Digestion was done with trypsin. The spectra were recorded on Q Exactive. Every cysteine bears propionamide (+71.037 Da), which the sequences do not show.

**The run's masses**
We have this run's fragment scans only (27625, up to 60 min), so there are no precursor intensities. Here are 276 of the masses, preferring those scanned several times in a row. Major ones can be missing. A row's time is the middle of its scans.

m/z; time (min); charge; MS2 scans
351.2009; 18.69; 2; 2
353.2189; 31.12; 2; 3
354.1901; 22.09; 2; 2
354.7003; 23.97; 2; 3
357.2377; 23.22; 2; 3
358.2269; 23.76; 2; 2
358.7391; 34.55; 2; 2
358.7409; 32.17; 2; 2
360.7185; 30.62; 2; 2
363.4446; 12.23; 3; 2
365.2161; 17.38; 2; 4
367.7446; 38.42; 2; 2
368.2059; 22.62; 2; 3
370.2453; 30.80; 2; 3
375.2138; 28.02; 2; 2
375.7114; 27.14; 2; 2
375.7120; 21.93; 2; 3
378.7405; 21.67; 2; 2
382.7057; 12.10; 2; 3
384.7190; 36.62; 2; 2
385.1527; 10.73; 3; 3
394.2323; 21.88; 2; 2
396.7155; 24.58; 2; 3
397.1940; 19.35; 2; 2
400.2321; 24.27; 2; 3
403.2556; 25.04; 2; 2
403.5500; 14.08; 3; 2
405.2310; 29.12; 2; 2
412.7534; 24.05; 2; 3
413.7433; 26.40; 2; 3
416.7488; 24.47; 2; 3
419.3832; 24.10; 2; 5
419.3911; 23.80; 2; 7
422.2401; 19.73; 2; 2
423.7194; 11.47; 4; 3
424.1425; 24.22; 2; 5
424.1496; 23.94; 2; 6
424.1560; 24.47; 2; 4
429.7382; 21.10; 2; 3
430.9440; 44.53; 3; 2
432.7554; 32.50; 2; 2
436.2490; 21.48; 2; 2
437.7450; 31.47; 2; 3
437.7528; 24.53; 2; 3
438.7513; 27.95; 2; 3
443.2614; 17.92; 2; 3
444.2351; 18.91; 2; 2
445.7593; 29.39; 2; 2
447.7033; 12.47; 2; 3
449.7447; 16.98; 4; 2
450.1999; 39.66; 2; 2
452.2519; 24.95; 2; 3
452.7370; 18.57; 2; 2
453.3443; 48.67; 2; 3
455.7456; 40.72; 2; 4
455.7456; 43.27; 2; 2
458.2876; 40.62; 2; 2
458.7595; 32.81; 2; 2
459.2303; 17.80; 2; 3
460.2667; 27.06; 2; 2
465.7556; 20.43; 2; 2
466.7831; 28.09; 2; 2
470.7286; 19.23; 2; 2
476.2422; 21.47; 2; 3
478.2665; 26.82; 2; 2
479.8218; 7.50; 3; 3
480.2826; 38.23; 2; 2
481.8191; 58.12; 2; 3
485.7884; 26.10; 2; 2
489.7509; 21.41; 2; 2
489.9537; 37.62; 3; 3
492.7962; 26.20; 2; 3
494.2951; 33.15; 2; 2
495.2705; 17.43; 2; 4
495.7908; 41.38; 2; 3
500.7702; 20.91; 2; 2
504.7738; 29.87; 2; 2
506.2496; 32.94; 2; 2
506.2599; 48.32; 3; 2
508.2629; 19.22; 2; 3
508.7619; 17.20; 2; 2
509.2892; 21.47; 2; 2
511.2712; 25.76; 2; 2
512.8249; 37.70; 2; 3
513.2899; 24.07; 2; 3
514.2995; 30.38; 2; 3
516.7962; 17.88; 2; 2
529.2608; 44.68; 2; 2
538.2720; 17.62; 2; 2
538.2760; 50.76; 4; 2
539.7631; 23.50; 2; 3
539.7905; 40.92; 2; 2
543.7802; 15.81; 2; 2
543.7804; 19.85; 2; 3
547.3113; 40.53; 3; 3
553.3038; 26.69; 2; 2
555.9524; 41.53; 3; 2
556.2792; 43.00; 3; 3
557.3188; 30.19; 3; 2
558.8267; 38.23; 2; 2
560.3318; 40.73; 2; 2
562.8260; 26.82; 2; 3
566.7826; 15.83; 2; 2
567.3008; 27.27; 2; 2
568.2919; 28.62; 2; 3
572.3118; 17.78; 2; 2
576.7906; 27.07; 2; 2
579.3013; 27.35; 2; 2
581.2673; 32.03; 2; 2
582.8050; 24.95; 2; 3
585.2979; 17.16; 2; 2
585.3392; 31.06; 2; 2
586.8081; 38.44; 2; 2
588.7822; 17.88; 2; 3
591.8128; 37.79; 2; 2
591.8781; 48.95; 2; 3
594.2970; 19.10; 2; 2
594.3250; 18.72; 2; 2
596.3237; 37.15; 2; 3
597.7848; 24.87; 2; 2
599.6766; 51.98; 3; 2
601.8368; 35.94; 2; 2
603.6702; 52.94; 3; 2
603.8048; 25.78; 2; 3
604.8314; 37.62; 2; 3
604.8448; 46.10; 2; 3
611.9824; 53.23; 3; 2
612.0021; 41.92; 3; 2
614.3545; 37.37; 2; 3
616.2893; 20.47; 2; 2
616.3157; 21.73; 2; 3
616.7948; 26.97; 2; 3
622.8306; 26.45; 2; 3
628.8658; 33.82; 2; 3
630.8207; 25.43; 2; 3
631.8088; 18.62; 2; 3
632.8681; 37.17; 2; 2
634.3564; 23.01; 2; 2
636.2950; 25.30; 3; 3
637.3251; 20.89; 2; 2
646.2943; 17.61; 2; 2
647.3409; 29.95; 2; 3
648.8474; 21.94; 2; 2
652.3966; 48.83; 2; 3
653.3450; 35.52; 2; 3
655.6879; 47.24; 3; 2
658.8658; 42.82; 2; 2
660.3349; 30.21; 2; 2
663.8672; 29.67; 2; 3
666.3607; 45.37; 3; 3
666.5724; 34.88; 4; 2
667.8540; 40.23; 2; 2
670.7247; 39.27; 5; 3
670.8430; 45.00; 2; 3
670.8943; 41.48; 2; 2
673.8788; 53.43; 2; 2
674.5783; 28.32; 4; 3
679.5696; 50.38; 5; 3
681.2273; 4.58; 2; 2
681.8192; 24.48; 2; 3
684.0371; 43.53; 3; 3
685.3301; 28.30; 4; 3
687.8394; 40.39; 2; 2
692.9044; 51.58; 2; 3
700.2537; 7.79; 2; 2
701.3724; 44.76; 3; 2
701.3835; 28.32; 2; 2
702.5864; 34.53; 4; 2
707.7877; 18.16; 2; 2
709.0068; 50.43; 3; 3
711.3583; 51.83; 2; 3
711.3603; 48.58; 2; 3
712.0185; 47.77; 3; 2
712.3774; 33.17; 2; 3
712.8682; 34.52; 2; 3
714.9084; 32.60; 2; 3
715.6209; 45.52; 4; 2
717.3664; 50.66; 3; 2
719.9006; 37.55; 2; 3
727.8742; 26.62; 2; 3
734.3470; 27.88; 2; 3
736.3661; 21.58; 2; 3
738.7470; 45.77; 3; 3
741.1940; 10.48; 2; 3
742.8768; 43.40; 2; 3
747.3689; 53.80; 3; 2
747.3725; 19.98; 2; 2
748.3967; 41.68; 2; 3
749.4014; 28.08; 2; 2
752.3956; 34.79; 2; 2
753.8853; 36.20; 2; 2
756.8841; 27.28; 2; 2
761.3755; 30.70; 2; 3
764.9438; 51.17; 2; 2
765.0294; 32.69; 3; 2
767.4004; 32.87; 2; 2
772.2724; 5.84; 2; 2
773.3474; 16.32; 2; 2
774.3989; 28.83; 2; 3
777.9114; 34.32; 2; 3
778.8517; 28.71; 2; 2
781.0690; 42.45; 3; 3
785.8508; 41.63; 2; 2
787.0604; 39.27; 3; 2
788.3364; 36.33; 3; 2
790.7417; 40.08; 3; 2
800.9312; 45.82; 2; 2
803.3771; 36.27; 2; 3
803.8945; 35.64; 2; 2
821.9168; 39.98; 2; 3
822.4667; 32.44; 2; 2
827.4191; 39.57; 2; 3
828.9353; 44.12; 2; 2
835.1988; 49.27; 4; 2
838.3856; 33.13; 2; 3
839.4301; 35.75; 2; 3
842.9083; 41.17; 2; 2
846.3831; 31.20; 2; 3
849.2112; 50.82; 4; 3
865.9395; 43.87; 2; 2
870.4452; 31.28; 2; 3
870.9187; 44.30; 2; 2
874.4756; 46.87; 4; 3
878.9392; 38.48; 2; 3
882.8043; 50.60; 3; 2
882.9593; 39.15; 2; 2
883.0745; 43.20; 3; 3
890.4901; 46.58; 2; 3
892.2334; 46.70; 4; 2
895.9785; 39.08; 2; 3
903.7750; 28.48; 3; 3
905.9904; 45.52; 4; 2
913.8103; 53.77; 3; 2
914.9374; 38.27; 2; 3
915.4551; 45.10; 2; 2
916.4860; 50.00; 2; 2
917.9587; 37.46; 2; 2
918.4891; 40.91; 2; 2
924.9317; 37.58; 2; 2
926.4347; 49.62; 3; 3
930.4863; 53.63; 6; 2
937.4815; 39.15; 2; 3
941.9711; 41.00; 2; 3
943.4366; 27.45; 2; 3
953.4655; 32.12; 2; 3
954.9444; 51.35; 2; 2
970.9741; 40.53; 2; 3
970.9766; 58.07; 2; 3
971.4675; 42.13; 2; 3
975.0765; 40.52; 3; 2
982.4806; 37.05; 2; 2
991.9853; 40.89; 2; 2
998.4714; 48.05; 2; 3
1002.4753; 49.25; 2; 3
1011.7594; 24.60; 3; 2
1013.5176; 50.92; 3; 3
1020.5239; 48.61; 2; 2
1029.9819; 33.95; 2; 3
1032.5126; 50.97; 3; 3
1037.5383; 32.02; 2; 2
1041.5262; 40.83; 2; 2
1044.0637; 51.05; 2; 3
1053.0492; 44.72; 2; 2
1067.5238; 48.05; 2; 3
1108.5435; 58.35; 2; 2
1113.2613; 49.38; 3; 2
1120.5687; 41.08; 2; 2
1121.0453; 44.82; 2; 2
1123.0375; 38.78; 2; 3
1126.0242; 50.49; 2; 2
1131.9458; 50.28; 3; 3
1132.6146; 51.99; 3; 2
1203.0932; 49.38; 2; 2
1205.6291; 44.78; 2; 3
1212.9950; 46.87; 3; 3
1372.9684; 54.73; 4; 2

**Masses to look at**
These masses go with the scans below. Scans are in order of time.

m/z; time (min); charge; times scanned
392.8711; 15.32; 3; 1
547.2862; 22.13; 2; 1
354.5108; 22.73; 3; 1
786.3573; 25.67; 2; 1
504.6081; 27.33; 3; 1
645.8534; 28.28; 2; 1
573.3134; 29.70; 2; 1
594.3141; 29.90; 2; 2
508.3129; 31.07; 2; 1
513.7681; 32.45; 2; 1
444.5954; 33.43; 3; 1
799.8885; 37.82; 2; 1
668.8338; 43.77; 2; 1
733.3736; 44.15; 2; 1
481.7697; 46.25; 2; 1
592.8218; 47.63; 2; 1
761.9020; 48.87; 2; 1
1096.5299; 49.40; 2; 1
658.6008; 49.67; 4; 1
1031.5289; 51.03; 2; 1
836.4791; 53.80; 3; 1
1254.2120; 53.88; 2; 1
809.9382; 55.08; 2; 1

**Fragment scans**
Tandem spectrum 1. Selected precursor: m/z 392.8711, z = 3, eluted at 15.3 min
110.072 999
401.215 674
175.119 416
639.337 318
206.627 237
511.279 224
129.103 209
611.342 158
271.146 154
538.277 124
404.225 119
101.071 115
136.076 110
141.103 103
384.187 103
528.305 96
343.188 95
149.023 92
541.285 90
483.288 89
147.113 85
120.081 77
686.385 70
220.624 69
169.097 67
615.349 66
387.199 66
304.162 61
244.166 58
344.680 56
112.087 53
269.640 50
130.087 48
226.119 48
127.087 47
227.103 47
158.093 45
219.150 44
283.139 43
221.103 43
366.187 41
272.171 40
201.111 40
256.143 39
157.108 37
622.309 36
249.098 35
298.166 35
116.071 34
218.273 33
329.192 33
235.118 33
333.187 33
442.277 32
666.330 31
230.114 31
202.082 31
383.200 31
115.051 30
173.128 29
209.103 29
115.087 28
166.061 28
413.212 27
Fragment ions:
mz,ion
175.119,y1
304.162,y2
401.215,y3
201.111,y3²⁺
538.277,y4
269.640,y4²⁺
666.330,y5
343.188,b2
220.624,b3²⁺
511.279,b4
256.143,b4²⁺
639.337,b5
157.108,y1-H2O
158.093,y1-NH3
383.200,y3-H2O
384.187,y3-NH3
622.309,b5-NH3
611.342,a5
387.199,p-NH3³⁺
141.103,int. PA-CO
169.097,int. PA
227.103,int. PE
235.118,int. HP
101.071,Imm-Q
110.072,Imm-H
112.087,Imm-R-NH3
Best candidate: RWPAQHPER
Posterior probability: 90%

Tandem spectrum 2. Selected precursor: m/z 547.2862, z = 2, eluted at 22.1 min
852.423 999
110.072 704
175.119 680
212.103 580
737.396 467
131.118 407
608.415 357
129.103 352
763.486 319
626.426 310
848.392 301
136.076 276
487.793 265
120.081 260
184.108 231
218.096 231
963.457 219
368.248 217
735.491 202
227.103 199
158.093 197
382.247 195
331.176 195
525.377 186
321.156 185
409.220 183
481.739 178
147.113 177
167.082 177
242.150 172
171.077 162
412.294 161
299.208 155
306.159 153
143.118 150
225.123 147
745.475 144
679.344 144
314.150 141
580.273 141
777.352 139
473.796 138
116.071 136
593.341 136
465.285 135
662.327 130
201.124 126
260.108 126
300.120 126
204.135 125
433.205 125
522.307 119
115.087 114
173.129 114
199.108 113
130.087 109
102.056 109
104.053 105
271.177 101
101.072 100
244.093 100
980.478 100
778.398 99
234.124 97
Fragment ions:
mz,ion
175.119,y1
409.220,y3
522.307,y4
593.341,y5
737.396,y7
852.423,y8
980.478,y9
242.150,b2
158.093,y1-NH3
321.156,y2-NH3
963.457,y9-NH3
481.739,y9-H2O²⁺
225.123,b2-NH3
101.072,Imm-Q
136.076,Imm-Y
Best candidate: LQDGSAIAYR
Posterior probability: 99%

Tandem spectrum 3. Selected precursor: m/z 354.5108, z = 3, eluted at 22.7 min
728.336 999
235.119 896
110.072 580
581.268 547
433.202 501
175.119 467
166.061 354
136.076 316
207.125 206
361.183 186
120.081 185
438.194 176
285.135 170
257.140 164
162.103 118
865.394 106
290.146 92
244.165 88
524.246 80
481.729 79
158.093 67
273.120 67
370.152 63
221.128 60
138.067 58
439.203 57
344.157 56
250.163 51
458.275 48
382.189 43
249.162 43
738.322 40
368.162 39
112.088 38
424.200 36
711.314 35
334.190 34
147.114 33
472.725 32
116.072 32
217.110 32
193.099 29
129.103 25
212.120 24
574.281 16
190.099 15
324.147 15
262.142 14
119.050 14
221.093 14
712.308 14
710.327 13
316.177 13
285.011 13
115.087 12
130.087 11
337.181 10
Fragment ions:
mz,ion
175.119,y1
290.146,y2
361.183,y3
524.246,y4
581.268,y5
728.336,y6
865.394,y7
433.202,y7²⁺
481.729,y8²⁺
334.190,b3
158.093,y1-NH3
273.120,y2-NH3
344.157,y3-NH3
710.327,y6-H2O
711.314,y6-NH3
424.200,y7-H2O²⁺
472.725,y8-H2O²⁺
316.177,b3-H2O
193.099,int. GY-CO
207.125,int. PH-CO
221.093,int. GY
235.119,int. PH
257.140,int. HF-CO
285.135,int. HF
368.162,int. FGY
382.189,int. PHF
110.072,Imm-H
112.088,Imm-R-NH3
120.081,Imm-F
136.076,Imm-Y
Best candidate: VPHFGYADR
Posterior probability: 99%

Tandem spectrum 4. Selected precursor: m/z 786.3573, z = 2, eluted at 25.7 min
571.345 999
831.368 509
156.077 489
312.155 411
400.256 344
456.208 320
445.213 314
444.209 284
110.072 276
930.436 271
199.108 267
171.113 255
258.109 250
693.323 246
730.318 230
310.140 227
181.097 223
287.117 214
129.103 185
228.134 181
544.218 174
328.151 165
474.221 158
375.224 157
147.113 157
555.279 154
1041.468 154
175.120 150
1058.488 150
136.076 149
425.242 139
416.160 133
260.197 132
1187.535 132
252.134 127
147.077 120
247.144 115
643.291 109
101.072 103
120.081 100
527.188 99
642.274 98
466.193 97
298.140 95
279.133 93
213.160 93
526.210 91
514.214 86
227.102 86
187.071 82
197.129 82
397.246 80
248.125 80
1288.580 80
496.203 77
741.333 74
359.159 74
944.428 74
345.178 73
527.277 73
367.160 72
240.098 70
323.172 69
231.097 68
Fragment ions:
mz,ion
156.077,y1
287.117,y2
416.160,y3
544.218,y4
643.291,y5
730.318,y6
831.368,y7
930.436,y8
1058.488,y9
1187.535,y10
1288.580,y11
693.323,y12²⁺
187.071,b2
514.214,b5
642.274,b6
741.333,b7
526.210,y4-H2O
527.188,y4-NH3
1041.468,y9-NH3
367.160,b4-H2O
496.203,b5-H2O
310.140,int. PTE-H2O
328.151,int. PTE
359.159,int. TEQ
444.209,int. SVQE
456.208,int. PTEQ
555.279,int. PTEQV
101.072,Imm-Q
110.072,Imm-H
Best candidate: ADPTEQVTSVQEMH
Posterior probability: 99%

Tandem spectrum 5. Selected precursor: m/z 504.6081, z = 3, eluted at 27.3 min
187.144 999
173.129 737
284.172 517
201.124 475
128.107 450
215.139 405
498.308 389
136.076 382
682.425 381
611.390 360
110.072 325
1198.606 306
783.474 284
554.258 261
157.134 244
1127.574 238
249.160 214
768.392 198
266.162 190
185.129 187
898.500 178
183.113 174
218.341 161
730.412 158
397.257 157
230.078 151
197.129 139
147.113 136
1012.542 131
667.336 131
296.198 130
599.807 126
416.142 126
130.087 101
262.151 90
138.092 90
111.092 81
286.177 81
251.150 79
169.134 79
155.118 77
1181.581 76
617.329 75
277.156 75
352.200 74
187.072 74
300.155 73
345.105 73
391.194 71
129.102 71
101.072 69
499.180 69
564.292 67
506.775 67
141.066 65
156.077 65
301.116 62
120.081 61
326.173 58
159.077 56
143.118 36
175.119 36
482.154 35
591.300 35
Fragment ions:
mz,ion
147.113,y1
284.172,y2
397.257,y3
498.308,y4
611.390,y5
682.425,y6
783.474,y7
898.500,y8
1012.542,y9
506.775,y9²⁺
1127.574,y10
564.292,y10²⁺
1198.606,y11
599.807,y11²⁺
201.124,b2
129.102,y1-H2O
130.087,y1-NH3
266.162,y2-H2O
1181.581,y11-NH3
591.300,y11-NH3²⁺
183.113,b2-H2O
296.198,b3-H2O
173.129,a2
157.134,int. IA-CO
159.077,int. AD-CO
185.129,int. IA
187.072,int. AD
187.144,int. TI-CO
197.129,int. TI-H2O
215.139,int. TI
230.078,int. DN
251.150,int. LH
286.177,int. TIA
300.155,int. IAD
301.116,int. ADN
345.105,int. DND
352.200,int. TLH
416.142,int. ADND
110.072,Imm-H
Best candidate: VTIADNDTALTLHK
Posterior probability: 99%

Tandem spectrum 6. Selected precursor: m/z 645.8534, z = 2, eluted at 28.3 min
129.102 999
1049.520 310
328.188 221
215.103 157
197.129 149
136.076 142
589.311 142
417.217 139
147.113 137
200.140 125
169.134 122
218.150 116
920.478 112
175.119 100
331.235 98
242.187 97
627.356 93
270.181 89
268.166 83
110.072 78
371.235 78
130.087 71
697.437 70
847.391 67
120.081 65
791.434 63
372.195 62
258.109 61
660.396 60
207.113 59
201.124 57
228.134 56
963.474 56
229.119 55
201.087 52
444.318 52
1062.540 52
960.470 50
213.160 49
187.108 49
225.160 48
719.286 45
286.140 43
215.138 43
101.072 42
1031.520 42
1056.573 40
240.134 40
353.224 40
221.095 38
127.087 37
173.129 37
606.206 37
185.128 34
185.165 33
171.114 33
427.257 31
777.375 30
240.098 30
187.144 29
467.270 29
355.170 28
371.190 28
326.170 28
Fragment ions:
mz,ion
147.113,y1
218.150,y2
331.235,y3
444.318,y4
660.396,y6
791.434,y7
920.478,y8
1049.520,y9
589.311,y10²⁺
242.187,b2
847.391,b7
960.470,b8
129.102,y1-H2O
130.087,y1-NH3
200.140,y2-H2O
201.124,y2-NH3
225.160,b2-NH3
427.257,int. EILA
Best candidate: LKEEMSEILAK
Posterior probability: 99%

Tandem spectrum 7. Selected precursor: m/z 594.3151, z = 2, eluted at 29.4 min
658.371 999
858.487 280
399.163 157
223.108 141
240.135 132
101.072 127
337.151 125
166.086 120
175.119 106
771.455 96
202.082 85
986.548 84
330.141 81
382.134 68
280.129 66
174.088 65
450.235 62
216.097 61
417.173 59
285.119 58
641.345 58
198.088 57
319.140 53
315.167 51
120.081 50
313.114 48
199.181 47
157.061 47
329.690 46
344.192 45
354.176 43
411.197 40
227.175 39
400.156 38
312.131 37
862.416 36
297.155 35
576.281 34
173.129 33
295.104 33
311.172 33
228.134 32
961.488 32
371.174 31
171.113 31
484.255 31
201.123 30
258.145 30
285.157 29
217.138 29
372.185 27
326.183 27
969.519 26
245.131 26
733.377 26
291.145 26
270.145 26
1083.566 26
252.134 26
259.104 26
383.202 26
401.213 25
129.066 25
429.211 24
Fragment ions:
mz,ion
175.119,y1
658.371,y6
329.690,y6²⁺
771.455,y7
858.487,y8
986.548,y9
202.082,b2
330.141,b3
417.173,b4
641.345,y6-NH3
969.519,y9-NH3
312.131,b3-H2O
313.114,b3-NH3
399.163,b4-H2O
174.088,a2
173.129,int. SI-CO
198.088,int. SQ-H2O
201.123,int. SI
216.097,int. SQ
217.138,int. ML-CO
240.135,int. PAA
245.131,int. ML
371.174,int. PAAM
101.072,Imm-Q
Best candidate: NSQSIPAAMLR
Posterior probability: 99%

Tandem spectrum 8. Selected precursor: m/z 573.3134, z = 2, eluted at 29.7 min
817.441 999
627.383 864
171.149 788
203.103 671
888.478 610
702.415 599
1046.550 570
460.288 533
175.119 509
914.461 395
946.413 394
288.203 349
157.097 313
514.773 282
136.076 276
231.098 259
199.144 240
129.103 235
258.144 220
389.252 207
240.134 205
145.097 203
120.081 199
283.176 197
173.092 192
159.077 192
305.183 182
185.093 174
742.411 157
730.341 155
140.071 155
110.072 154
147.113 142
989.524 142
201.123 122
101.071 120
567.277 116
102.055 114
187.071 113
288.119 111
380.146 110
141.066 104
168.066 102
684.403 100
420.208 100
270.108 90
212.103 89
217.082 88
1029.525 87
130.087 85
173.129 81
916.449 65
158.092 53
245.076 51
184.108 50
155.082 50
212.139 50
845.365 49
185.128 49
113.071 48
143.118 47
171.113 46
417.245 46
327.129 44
Fragment ions:
mz,ion
175.119,y1
288.203,y2
389.252,y3
460.288,y4
702.415,y6
817.441,y7
888.478,y8
989.524,y9
1046.550,y10
157.097,b2
258.144,b3
158.092,y1-NH3
684.403,y6-H2O
1029.525,y10-NH3
514.773,y10-H2O²⁺
240.134,b3-H2O
129.103,a2
141.066,int. GT-H2O
145.097,int. TA-CO
155.082,int. TA-H2O
159.077,int. GT
173.092,int. TA
185.128,int. LA
187.071,int. AD
217.082,int. DE-CO
245.076,int. DE
102.055,Imm-E
Best candidate: VGTADELATLR
Posterior probability: 99%
Further peaks fit a co-eluting peptide: TEGDDPLELR/2 at m/z 572.78, with b2 231.098, b3 288.119, y3 417.245, y5 627.383, y6 742.411, y8 914.461

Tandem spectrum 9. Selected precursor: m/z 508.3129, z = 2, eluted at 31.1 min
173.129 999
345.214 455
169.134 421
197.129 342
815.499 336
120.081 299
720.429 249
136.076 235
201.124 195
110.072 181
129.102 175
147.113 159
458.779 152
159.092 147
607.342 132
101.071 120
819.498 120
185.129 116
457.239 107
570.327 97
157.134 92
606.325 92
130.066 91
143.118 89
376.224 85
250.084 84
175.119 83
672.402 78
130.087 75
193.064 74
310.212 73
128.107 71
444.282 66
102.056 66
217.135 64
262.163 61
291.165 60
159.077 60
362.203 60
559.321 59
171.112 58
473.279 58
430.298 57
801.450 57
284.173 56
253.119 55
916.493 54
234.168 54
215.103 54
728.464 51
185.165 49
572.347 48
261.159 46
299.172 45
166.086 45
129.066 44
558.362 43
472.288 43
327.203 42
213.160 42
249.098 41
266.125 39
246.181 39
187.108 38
Fragment ions:
mz,ion
147.113,y1
345.214,y3
444.282,y4
607.342,y5
720.429,y6
819.498,y7
458.779,y8²⁺
197.129,b2
572.347,b5
129.102,y1-H2O
130.087,y1-NH3
327.203,y3-H2O
169.134,a2
310.212,int. PVI
376.224,int. VIY
473.279,int. PVIY
136.076,Imm-Y
Best candidate: VPVIYVPTK
Posterior probability: 99%

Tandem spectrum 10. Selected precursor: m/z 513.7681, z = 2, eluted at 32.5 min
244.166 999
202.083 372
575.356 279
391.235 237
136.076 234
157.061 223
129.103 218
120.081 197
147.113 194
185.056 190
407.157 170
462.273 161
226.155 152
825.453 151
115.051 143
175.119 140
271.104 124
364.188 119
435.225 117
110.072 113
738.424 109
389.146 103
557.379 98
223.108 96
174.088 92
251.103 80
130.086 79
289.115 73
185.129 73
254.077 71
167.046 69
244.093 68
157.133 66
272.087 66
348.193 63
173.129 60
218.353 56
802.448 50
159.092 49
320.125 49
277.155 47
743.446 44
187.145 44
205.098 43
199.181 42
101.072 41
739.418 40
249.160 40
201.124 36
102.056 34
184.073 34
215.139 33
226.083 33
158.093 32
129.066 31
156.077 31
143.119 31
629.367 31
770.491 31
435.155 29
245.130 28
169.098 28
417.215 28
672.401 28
Fragment ions:
mz,ion
147.113,y1
244.166,y2
391.235,y3
462.273,y4
575.356,y5
738.424,y6
825.453,y7
202.083,b2
289.115,b3
129.103,y1-H2O
130.086,y1-NH3
226.155,y2-H2O
184.073,b2-H2O
185.056,b2-NH3
271.104,b3-H2O
272.087,b3-NH3
435.155,b4-NH3
174.088,a2
157.133,int. LA-CO
185.129,int. LA
223.108,int. SY-CO
245.130,int. FP
249.160,int. YL-CO
251.103,int. SY
277.155,int. YL
348.193,int. YLA
364.188,int. SYL
435.225,int. SYLA
120.081,Imm-F
136.076,Imm-Y
Best candidate: SNSYLAFPK
Posterior probability: 99%

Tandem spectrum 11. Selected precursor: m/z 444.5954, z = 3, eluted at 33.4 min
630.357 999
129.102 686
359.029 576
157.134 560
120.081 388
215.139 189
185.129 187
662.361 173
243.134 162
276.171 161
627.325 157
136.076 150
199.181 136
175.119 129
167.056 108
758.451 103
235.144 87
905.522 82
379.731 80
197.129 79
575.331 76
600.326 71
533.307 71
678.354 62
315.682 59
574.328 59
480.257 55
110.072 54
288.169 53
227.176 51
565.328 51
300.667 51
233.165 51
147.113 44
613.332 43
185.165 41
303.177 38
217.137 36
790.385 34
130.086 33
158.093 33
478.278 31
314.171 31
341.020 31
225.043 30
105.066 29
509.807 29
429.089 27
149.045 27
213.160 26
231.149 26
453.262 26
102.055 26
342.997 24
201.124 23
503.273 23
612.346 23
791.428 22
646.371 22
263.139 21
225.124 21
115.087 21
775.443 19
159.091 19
Fragment ions:
mz,ion
175.119,y1
533.307,y5
630.357,y6
315.682,y6²⁺
758.451,y7
379.731,y7²⁺
905.522,y8
453.262,y8²⁺
509.807,y9²⁺
185.129,b2
314.171,b3
574.328,b5
158.093,y1-NH3
612.346,y6-H2O
613.332,y6-NH3
565.328,y10-H2O²⁺
157.134,a2
201.124,int. SI
215.139,int. LE-CO
225.124,int. LE-H2O
243.134,int. LE
276.171,int. FK
102.055,Imm-E
120.081,Imm-F
Best candidate: ALELFKPGTSIR
Posterior probability: 99%

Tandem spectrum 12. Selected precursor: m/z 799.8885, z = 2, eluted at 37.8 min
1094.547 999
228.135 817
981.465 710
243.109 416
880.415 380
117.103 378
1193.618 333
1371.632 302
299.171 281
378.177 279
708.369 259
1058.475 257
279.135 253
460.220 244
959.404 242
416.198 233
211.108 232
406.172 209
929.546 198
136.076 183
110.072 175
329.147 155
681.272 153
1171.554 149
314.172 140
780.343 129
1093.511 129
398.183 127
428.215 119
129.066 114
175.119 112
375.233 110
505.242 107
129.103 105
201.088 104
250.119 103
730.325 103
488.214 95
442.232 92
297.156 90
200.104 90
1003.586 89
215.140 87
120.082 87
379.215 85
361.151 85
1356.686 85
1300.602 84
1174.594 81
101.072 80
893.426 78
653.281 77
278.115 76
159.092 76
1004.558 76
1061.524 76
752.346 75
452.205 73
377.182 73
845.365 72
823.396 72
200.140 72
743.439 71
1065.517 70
Fragment ions:
mz,ion
175.119,y1
379.215,y3
708.369,y6
823.396,y7
880.415,y8
981.465,y9
1094.547,y10
1193.618,y11
1356.686,y12
129.066,b2
243.109,b3
406.172,b4
505.242,b5
488.214,b5-NH3
101.072,a2
378.177,a4
377.182,int. NYV
120.082,Imm-F
136.076,Imm-Y
Best candidate: GANYVITGDVTEFGR
Posterior probability: 90%

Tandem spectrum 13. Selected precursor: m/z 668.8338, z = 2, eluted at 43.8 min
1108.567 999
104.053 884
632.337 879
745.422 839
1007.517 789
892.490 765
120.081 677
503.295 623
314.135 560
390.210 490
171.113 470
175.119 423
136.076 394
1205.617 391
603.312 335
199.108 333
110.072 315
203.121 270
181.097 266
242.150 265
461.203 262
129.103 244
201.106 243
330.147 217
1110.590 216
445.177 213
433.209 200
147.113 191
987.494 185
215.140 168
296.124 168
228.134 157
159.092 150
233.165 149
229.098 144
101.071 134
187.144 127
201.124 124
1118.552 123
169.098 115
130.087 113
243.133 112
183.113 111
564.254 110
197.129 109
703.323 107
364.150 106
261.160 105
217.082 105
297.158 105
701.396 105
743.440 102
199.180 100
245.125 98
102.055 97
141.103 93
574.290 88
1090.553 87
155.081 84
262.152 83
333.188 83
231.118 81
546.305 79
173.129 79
Fragment ions:
mz,ion
175.119,y1
262.152,y2
333.188,y3
390.210,y4
503.295,y5
632.337,y6
745.422,y7
892.490,y8
1007.517,y9
1108.567,y10
1205.617,y11
603.312,y11²⁺
229.098,b2
330.147,b3
445.177,b4
245.125,y2-NH3
1090.553,y10-H2O
201.106,a2
171.113,int. LG
181.097,int. PT-H2O
199.108,int. PT
215.140,int. LE-CO
217.082,int. TD
233.165,int. FL-CO
242.150,int. LGA
243.133,int. LE
261.160,int. FL
296.124,int. PTD-H2O
314.135,int. PTD
364.150,int. TDF
461.203,int. PTDF
574.290,int. PTDFL
102.055,Imm-E
104.053,Imm-M
120.081,Imm-F
Best candidate: MPTDFLELGASR
Posterior probability: 99%

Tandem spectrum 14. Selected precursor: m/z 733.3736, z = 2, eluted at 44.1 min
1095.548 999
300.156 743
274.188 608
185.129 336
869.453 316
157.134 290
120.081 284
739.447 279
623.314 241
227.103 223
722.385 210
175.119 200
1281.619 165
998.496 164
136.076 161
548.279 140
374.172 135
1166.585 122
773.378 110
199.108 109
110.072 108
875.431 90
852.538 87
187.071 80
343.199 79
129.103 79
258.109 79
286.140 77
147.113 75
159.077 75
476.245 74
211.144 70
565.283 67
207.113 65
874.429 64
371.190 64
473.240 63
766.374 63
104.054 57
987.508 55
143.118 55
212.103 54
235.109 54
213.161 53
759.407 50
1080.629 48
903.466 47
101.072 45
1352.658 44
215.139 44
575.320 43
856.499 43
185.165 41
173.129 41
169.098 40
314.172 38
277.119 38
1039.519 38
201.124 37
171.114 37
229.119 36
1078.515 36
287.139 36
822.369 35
Fragment ions:
mz,ion
175.119,y1
274.188,y2
476.245,y4
623.314,y5
722.385,y6
869.453,y7
998.496,y8
1095.548,y9
548.279,y9²⁺
1166.585,y10
1281.619,y11
1352.658,y12
185.129,b2
300.156,b3
371.190,b4
1078.515,y9-NH3
157.134,a2
343.199,a4
159.077,int. AD-CO
169.098,int. AP
187.071,int. AD
199.108,int. PE-CO
207.113,int. FS-CO
227.103,int. PE
235.109,int. FS
258.109,int. ADA
277.119,int. EF
374.172,int. PEF
473.240,int. PEFV
120.081,Imm-F
Best candidate: LADAPEFVFSDVR
Posterior probability: 99%

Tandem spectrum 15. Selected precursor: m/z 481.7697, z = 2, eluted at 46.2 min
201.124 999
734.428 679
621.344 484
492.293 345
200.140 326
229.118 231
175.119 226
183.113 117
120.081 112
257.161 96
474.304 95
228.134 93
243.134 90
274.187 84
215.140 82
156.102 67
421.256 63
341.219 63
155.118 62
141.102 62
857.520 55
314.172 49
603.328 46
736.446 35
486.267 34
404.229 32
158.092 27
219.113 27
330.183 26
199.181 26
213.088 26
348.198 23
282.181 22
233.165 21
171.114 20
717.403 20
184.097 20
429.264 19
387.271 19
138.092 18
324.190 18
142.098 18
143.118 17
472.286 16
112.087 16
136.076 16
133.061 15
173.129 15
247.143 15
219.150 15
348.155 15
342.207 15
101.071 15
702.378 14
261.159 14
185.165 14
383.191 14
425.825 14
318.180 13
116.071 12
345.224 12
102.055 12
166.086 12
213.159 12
Fragment ions:
mz,ion
175.119,y1
274.187,y2
421.256,y3
492.293,y4
229.118,b2
342.207,b3
158.092,y1-NH3
257.161,y2-NH3
404.229,y3-NH3
603.328,y5-H2O
324.190,b3-H2O
201.124,a2
215.140,int. LE-CO
219.113,int. AF
219.150,int. FV-CO
243.134,int. LE
247.143,int. FV
314.172,int. LEA
318.180,int. AFV
348.155,int. EAF
102.055,Imm-E
112.087,Imm-R-NH3
120.081,Imm-F
Best candidate: DILEAFVR
Posterior probability: 99%

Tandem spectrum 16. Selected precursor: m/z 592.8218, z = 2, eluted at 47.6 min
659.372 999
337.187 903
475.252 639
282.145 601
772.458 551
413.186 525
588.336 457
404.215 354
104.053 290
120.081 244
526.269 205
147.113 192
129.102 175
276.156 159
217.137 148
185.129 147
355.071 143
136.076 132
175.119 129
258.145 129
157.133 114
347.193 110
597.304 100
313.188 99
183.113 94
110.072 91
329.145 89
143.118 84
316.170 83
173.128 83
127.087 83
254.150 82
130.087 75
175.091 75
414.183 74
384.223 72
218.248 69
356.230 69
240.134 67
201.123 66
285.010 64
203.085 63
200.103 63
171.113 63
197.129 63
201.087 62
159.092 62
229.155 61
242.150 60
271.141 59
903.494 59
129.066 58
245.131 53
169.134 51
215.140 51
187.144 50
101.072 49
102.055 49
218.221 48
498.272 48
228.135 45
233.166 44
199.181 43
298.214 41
Fragment ions:
mz,ion
147.113,y1
276.156,y2
347.193,y3
404.215,y4
475.252,y5
588.336,y6
659.372,y7
772.458,y8
903.494,y9
282.145,b3
413.186,b4
526.269,b5
597.304,b6
129.102,y1-H2O
130.087,y1-NH3
258.145,y2-H2O
183.113,a2
254.150,a3
498.272,a5
129.066,int. AG
143.118,int. VA-CO
157.133,int. LA-CO
171.113,int. VA
175.091,int. AM-CO
185.129,int. LA
200.103,int. AGA
201.087,int. AE
203.085,int. AM
217.137,int. ML-CO
242.150,int. IAG
245.131,int. ML
298.214,int. LAI
313.188,int. AIAG
316.170,int. AML
329.145,int. AGAE
101.072,Imm-Q
102.055,Imm-E
104.053,Imm-M
Best candidate: [Gln->pyro-Glu]-QVAMLAIAGAEK
Posterior probability: 99%

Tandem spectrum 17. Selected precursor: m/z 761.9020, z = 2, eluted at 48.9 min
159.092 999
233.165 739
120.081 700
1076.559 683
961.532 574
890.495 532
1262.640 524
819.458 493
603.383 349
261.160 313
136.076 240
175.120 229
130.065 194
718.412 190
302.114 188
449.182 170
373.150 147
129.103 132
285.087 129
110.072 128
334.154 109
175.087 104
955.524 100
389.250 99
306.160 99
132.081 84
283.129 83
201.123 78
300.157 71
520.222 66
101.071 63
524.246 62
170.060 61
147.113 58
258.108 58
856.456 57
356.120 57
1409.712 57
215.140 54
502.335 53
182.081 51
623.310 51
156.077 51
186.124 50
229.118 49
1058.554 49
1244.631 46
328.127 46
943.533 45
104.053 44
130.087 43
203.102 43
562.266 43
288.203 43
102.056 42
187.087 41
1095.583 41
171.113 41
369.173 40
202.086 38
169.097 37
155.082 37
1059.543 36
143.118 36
Fragment ions:
mz,ion
175.120,y1
288.203,y2
389.250,y3
502.335,y4
603.383,y5
718.412,y6
819.458,y7
890.495,y8
961.532,y9
1076.559,y10
1262.640,y11
1409.712,y12
261.160,b2
562.266,b4
1058.554,y10-H2O
1059.543,y10-NH3
1244.631,y11-H2O
623.310,y11-NH3²⁺
233.165,a2
215.140,int. TL
258.108,int. DAA
302.114,int. WD
306.160,int. FW-CO
334.154,int. FW
373.150,int. WDA
449.182,int. FWD
520.222,int. FWDA
120.081,Imm-F
159.092,Imm-W
Best candidate: IFWDAATDTLTIR
Posterior probability: 99%

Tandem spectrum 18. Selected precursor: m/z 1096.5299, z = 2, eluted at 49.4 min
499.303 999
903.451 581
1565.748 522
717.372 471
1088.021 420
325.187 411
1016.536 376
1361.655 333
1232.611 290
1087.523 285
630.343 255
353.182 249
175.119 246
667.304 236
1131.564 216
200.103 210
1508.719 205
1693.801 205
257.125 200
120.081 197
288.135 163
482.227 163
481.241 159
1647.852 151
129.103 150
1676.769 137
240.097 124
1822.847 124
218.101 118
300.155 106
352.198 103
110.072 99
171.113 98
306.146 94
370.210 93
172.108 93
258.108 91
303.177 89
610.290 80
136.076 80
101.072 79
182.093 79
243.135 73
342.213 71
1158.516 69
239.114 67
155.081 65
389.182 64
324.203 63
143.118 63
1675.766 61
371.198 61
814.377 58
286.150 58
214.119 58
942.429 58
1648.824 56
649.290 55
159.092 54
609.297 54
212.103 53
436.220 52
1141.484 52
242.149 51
Fragment ions:
mz,ion
175.119,y1
303.177,y2
499.303,y4
630.343,y5
717.372,y6
903.451,y7
1016.536,y8
1131.564,y9
1232.611,y10
1361.655,y11
1508.719,y12
1565.748,y13
1693.801,y14
1822.847,y15
200.103,b2
257.125,b3
370.210,b4
286.150,y2-NH3
1676.769,y14-NH3
182.093,b2-H2O
239.114,b3-H2O
240.097,b3-NH3
352.198,b4-H2O
353.182,b4-NH3
481.241,b5-H2O
482.227,b5-NH3
609.297,b6-H2O
610.290,b6-NH3
667.304,b7-NH3
814.377,b8-NH3
942.429,b9-H2O
1158.516,b11-H2O
101.072,a1
172.108,a2
342.213,a4
1087.523,p-H2O²⁺
1088.021,p-NH3²⁺
143.118,int. GL-CO
171.113,int. GL
242.149,int. AGL
243.135,int. LE
258.108,int. EQ
300.155,int. GLE
325.187,int. PVQ
120.081,Imm-F
159.092,Imm-W
Best candidate: QAGLEQGFETDIWSMPVQR
Posterior probability: 99%

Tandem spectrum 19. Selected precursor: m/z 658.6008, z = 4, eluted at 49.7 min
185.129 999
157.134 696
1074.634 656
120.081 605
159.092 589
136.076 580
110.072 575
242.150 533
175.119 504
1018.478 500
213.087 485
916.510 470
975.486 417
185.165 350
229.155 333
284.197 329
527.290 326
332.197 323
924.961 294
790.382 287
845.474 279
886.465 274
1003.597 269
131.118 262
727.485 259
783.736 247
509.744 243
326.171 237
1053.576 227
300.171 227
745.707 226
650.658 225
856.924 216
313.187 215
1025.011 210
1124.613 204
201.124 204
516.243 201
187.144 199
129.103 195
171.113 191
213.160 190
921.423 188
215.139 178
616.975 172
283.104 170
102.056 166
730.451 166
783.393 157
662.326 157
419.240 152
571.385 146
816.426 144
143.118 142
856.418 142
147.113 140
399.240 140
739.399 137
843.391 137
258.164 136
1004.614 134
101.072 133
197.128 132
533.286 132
Fragment ions:
mz,ion
175.119,y1
730.451,y6
845.474,y7
916.510,y8
1053.576,y9
527.290,y9²⁺
1124.613,y10
924.961,y16²⁺
616.975,y16³⁺
975.486,y17²⁺
650.658,y17³⁺
1025.011,y18²⁺
745.707,y19³⁺
816.426,y21³⁺
185.129,b2
284.197,b3
157.134,a2
143.118,int. AV-CO
171.113,int. AV
185.165,int. VL-CO
187.144,int. IT-CO
197.128,int. IT-H2O
201.124,int. VT
213.160,int. VL
215.139,int. IT
300.171,int. LW
399.240,int. VLW
102.056,Imm-E
110.072,Imm-H
159.092,Imm-W
Best candidate: LAVLWVTHDTEEIAHADEVITLR
Posterior probability: 99%
Further peaks fit a co-eluting peptide: SSNNLLPDLPMQENPFR/3 at m/z 657.99, with y3 419.240, b5 516.243, y4 533.286, y5 662.326, y6 790.382, y7 921.423, y8 1018.478

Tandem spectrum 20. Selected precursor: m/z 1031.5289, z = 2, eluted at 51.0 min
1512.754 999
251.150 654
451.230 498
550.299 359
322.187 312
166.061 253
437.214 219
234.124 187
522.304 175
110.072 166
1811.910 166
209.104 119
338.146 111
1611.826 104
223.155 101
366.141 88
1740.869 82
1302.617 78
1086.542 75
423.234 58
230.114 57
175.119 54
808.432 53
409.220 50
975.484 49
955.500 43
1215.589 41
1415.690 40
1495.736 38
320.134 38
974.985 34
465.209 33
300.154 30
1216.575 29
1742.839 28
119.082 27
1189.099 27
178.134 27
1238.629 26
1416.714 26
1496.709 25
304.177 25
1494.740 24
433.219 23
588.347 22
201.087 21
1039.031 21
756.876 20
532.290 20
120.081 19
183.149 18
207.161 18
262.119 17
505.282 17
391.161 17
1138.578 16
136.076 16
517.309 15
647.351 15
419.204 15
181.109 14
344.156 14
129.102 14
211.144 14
Fragment ions:
mz,ion
175.119,y1
517.309,y4
588.347,y5
808.432,y7
955.500,y8
1086.542,y9
1215.589,y10
1302.617,y11
1415.690,y12
1512.754,y13
756.876,y13²⁺
1611.826,y14
1740.869,y15
1811.910,y16
974.985,y17²⁺
251.150,b2
322.187,b3
451.230,b4
550.299,b5
647.351,b6
1494.740,y13-H2O
1495.736,y13-NH3
304.177,b3-H2O
433.219,b4-H2O
532.290,b5-H2O
223.155,a2
423.234,a4
522.304,a5
181.109,int. HA-CO
183.149,int. PL-CO
201.087,int. AE
209.104,int. HA
211.144,int. PL
230.114,int. TQ
300.154,int. AEV
320.134,int. HAE-H2O
338.146,int. HAE
437.214,int. HAEV
110.072,Imm-H
120.081,Imm-F
136.076,Imm-Y
975.484,y17²⁺ M+1
Best candidate: IHAEVPLSEMFGYATQLR
Posterior probability: 99%

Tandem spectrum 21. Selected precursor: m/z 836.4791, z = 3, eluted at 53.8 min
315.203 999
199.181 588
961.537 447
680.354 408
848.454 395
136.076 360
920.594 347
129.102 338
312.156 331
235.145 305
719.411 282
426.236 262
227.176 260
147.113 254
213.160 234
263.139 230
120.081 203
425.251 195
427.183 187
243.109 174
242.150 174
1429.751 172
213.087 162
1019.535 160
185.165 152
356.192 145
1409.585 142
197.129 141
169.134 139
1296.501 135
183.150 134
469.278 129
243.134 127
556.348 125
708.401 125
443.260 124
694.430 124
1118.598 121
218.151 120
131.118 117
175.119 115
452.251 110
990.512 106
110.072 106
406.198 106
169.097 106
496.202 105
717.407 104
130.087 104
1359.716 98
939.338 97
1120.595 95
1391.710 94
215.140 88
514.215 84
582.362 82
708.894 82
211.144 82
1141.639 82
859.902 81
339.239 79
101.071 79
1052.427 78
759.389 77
Fragment ions:
mz,ion
147.113,y1
218.151,y2
315.203,y3
443.260,y4
556.348,y5
719.411,y6
848.454,y7
961.537,y8
1391.710,y12
227.176,b2
469.278,b5
582.362,b6
920.594,b9
717.407,b14²⁺
129.102,y1-H2O
130.087,y1-NH3
425.251,y4-H2O
426.236,y4-NH3
452.251,b5-NH3
708.401,b14-H2O²⁺
708.894,b14-NH3²⁺
199.181,a2
169.097,int. PA
169.134,int. PV-CO
183.150,int. PI-CO
197.129,int. PV
211.144,int. PI
215.140,int. LE-CO
242.150,int. LQ
243.109,int. GNA
243.134,int. LE
312.156,int. PVD
339.239,int. LKP
356.192,int. LGNA
406.198,int. LEY
427.183,int. PVDD
514.215,int. PVDDS
101.071,Imm-Q
136.076,Imm-Y
Best candidate: LLGNALKPIPVDDSLLEYLQPAK
Posterior probability: 99%

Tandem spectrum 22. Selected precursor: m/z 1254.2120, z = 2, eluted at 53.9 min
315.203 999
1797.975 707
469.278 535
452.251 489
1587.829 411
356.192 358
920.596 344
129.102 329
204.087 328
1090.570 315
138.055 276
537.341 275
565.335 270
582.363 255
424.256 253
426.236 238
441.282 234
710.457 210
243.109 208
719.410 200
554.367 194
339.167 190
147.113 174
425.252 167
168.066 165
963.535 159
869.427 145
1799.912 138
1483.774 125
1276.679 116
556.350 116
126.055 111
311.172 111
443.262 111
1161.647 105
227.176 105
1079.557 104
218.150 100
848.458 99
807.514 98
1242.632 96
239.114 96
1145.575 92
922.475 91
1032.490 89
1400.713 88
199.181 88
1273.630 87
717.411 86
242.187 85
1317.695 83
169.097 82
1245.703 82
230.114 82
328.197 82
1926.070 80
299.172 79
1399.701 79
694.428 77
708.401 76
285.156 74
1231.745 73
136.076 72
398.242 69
Same neutral mass as scan 21, in a different charge state and at about the same time. Recurring here: that scan's b14²⁺, y1, y2, y3, y4, y5, y6 and y7.
Fragment ions:
mz,ion
147.113,y1
218.150,y2
315.203,y3
443.262,y4
556.350,y5
719.410,y6
848.458,y7
1161.647,y10
1276.679,y11
1587.829,y14
1797.975,y16
1926.070,y17
963.535,y17²⁺
227.176,b2
398.242,b4
469.278,b5
582.363,b6
710.457,b7
807.514,b8
920.596,b9
1231.745,b12
717.411,b14²⁺
129.102,y1-H2O
425.252,y4-H2O
426.236,y4-NH3
452.251,b5-NH3
565.335,b6-NH3
708.401,b14-H2O²⁺
199.181,a2
441.282,a5
554.367,a6
1245.703,p-NH3²⁺
169.097,int. PA
242.187,int. LK
243.109,int. GNA
285.156,int. LGN
299.172,int. NAL
356.192,int. LGNA
136.076,Imm-Y
Best candidate: LLGNALKPIPVDDSLLEYLQPAK
Posterior probability: 99%

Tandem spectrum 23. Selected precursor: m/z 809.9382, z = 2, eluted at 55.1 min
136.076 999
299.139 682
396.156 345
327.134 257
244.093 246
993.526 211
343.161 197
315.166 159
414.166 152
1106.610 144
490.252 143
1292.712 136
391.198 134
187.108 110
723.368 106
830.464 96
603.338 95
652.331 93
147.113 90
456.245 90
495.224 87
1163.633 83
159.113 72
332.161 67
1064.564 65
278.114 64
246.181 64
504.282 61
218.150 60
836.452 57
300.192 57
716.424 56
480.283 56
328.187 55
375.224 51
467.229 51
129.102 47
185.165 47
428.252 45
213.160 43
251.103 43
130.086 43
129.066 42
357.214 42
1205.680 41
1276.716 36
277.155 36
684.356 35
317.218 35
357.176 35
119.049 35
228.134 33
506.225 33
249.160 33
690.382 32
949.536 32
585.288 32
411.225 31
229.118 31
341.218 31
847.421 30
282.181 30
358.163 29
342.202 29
Fragment ions:
mz,ion
147.113,y1
218.150,y2
317.218,y3
480.283,y4
652.331,y6
723.368,y7
836.452,y8
949.536,y9
1064.564,y10
1163.633,y11
1276.716,y12
129.066,b2
244.093,b3
343.161,b4
456.245,b5
129.102,y1-H2O
130.086,y1-NH3
300.192,y3-NH3
315.166,a4
428.252,a5
328.187,int. DVI
342.202,int. DLI
357.176,int. IAGD
136.076,Imm-Y
Best candidate: GADVIVDLIAGDYVAK
Posterior probability: 99%
Further peaks fit a co-eluting peptide: YYSVIYNLIDEVK/2 at m/z 809.92, with y2 246.181, b2 327.134, y3 375.224, b3 414.166, y4 490.252, y5 603.338, y6 716.424, y7 830.464, y8 993.526, y9 1106.610, y10 1205.680, y11 1292.712

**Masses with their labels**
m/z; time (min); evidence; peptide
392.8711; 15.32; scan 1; RWPAQHPER
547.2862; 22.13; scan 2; LQDGSAIAYR
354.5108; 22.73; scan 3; VPHFGYADR
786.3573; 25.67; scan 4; ADPTEQVTSVQEMH
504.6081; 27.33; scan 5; VTIADNDTALTLHK
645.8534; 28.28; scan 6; LKEEMSEILAK
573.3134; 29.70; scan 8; VGTADELATLR
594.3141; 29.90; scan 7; NSQSIPAAMLR
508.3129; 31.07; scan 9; VPVIYVPTK
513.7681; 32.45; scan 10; SNSYLAFPK
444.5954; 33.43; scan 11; ALELFKPGTSIR
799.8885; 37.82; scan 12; GANYVITGDVTEFGR
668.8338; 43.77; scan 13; MPTDFLELGASR
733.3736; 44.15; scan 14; LADAPEFVFSDVR
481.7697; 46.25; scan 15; DILEAFVR
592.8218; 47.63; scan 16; [Gln->pyro-Glu]-QVAMLAIAGAEK
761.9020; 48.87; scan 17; IFWDAATDTLTIR
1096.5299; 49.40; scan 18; QAGLEQGFETDIWSMPVQR
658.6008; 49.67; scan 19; LAVLWVTHDTEEIAHADEVITLR
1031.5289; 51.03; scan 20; IHAEVPLSEMFGYATQLR
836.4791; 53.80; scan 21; LLGNALKPIPVDDSLLEYLQPAK
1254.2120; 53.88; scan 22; LLGNALKPIPVDDSLLEYLQPAK
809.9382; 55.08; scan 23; GADVIVDLIAGDYVAK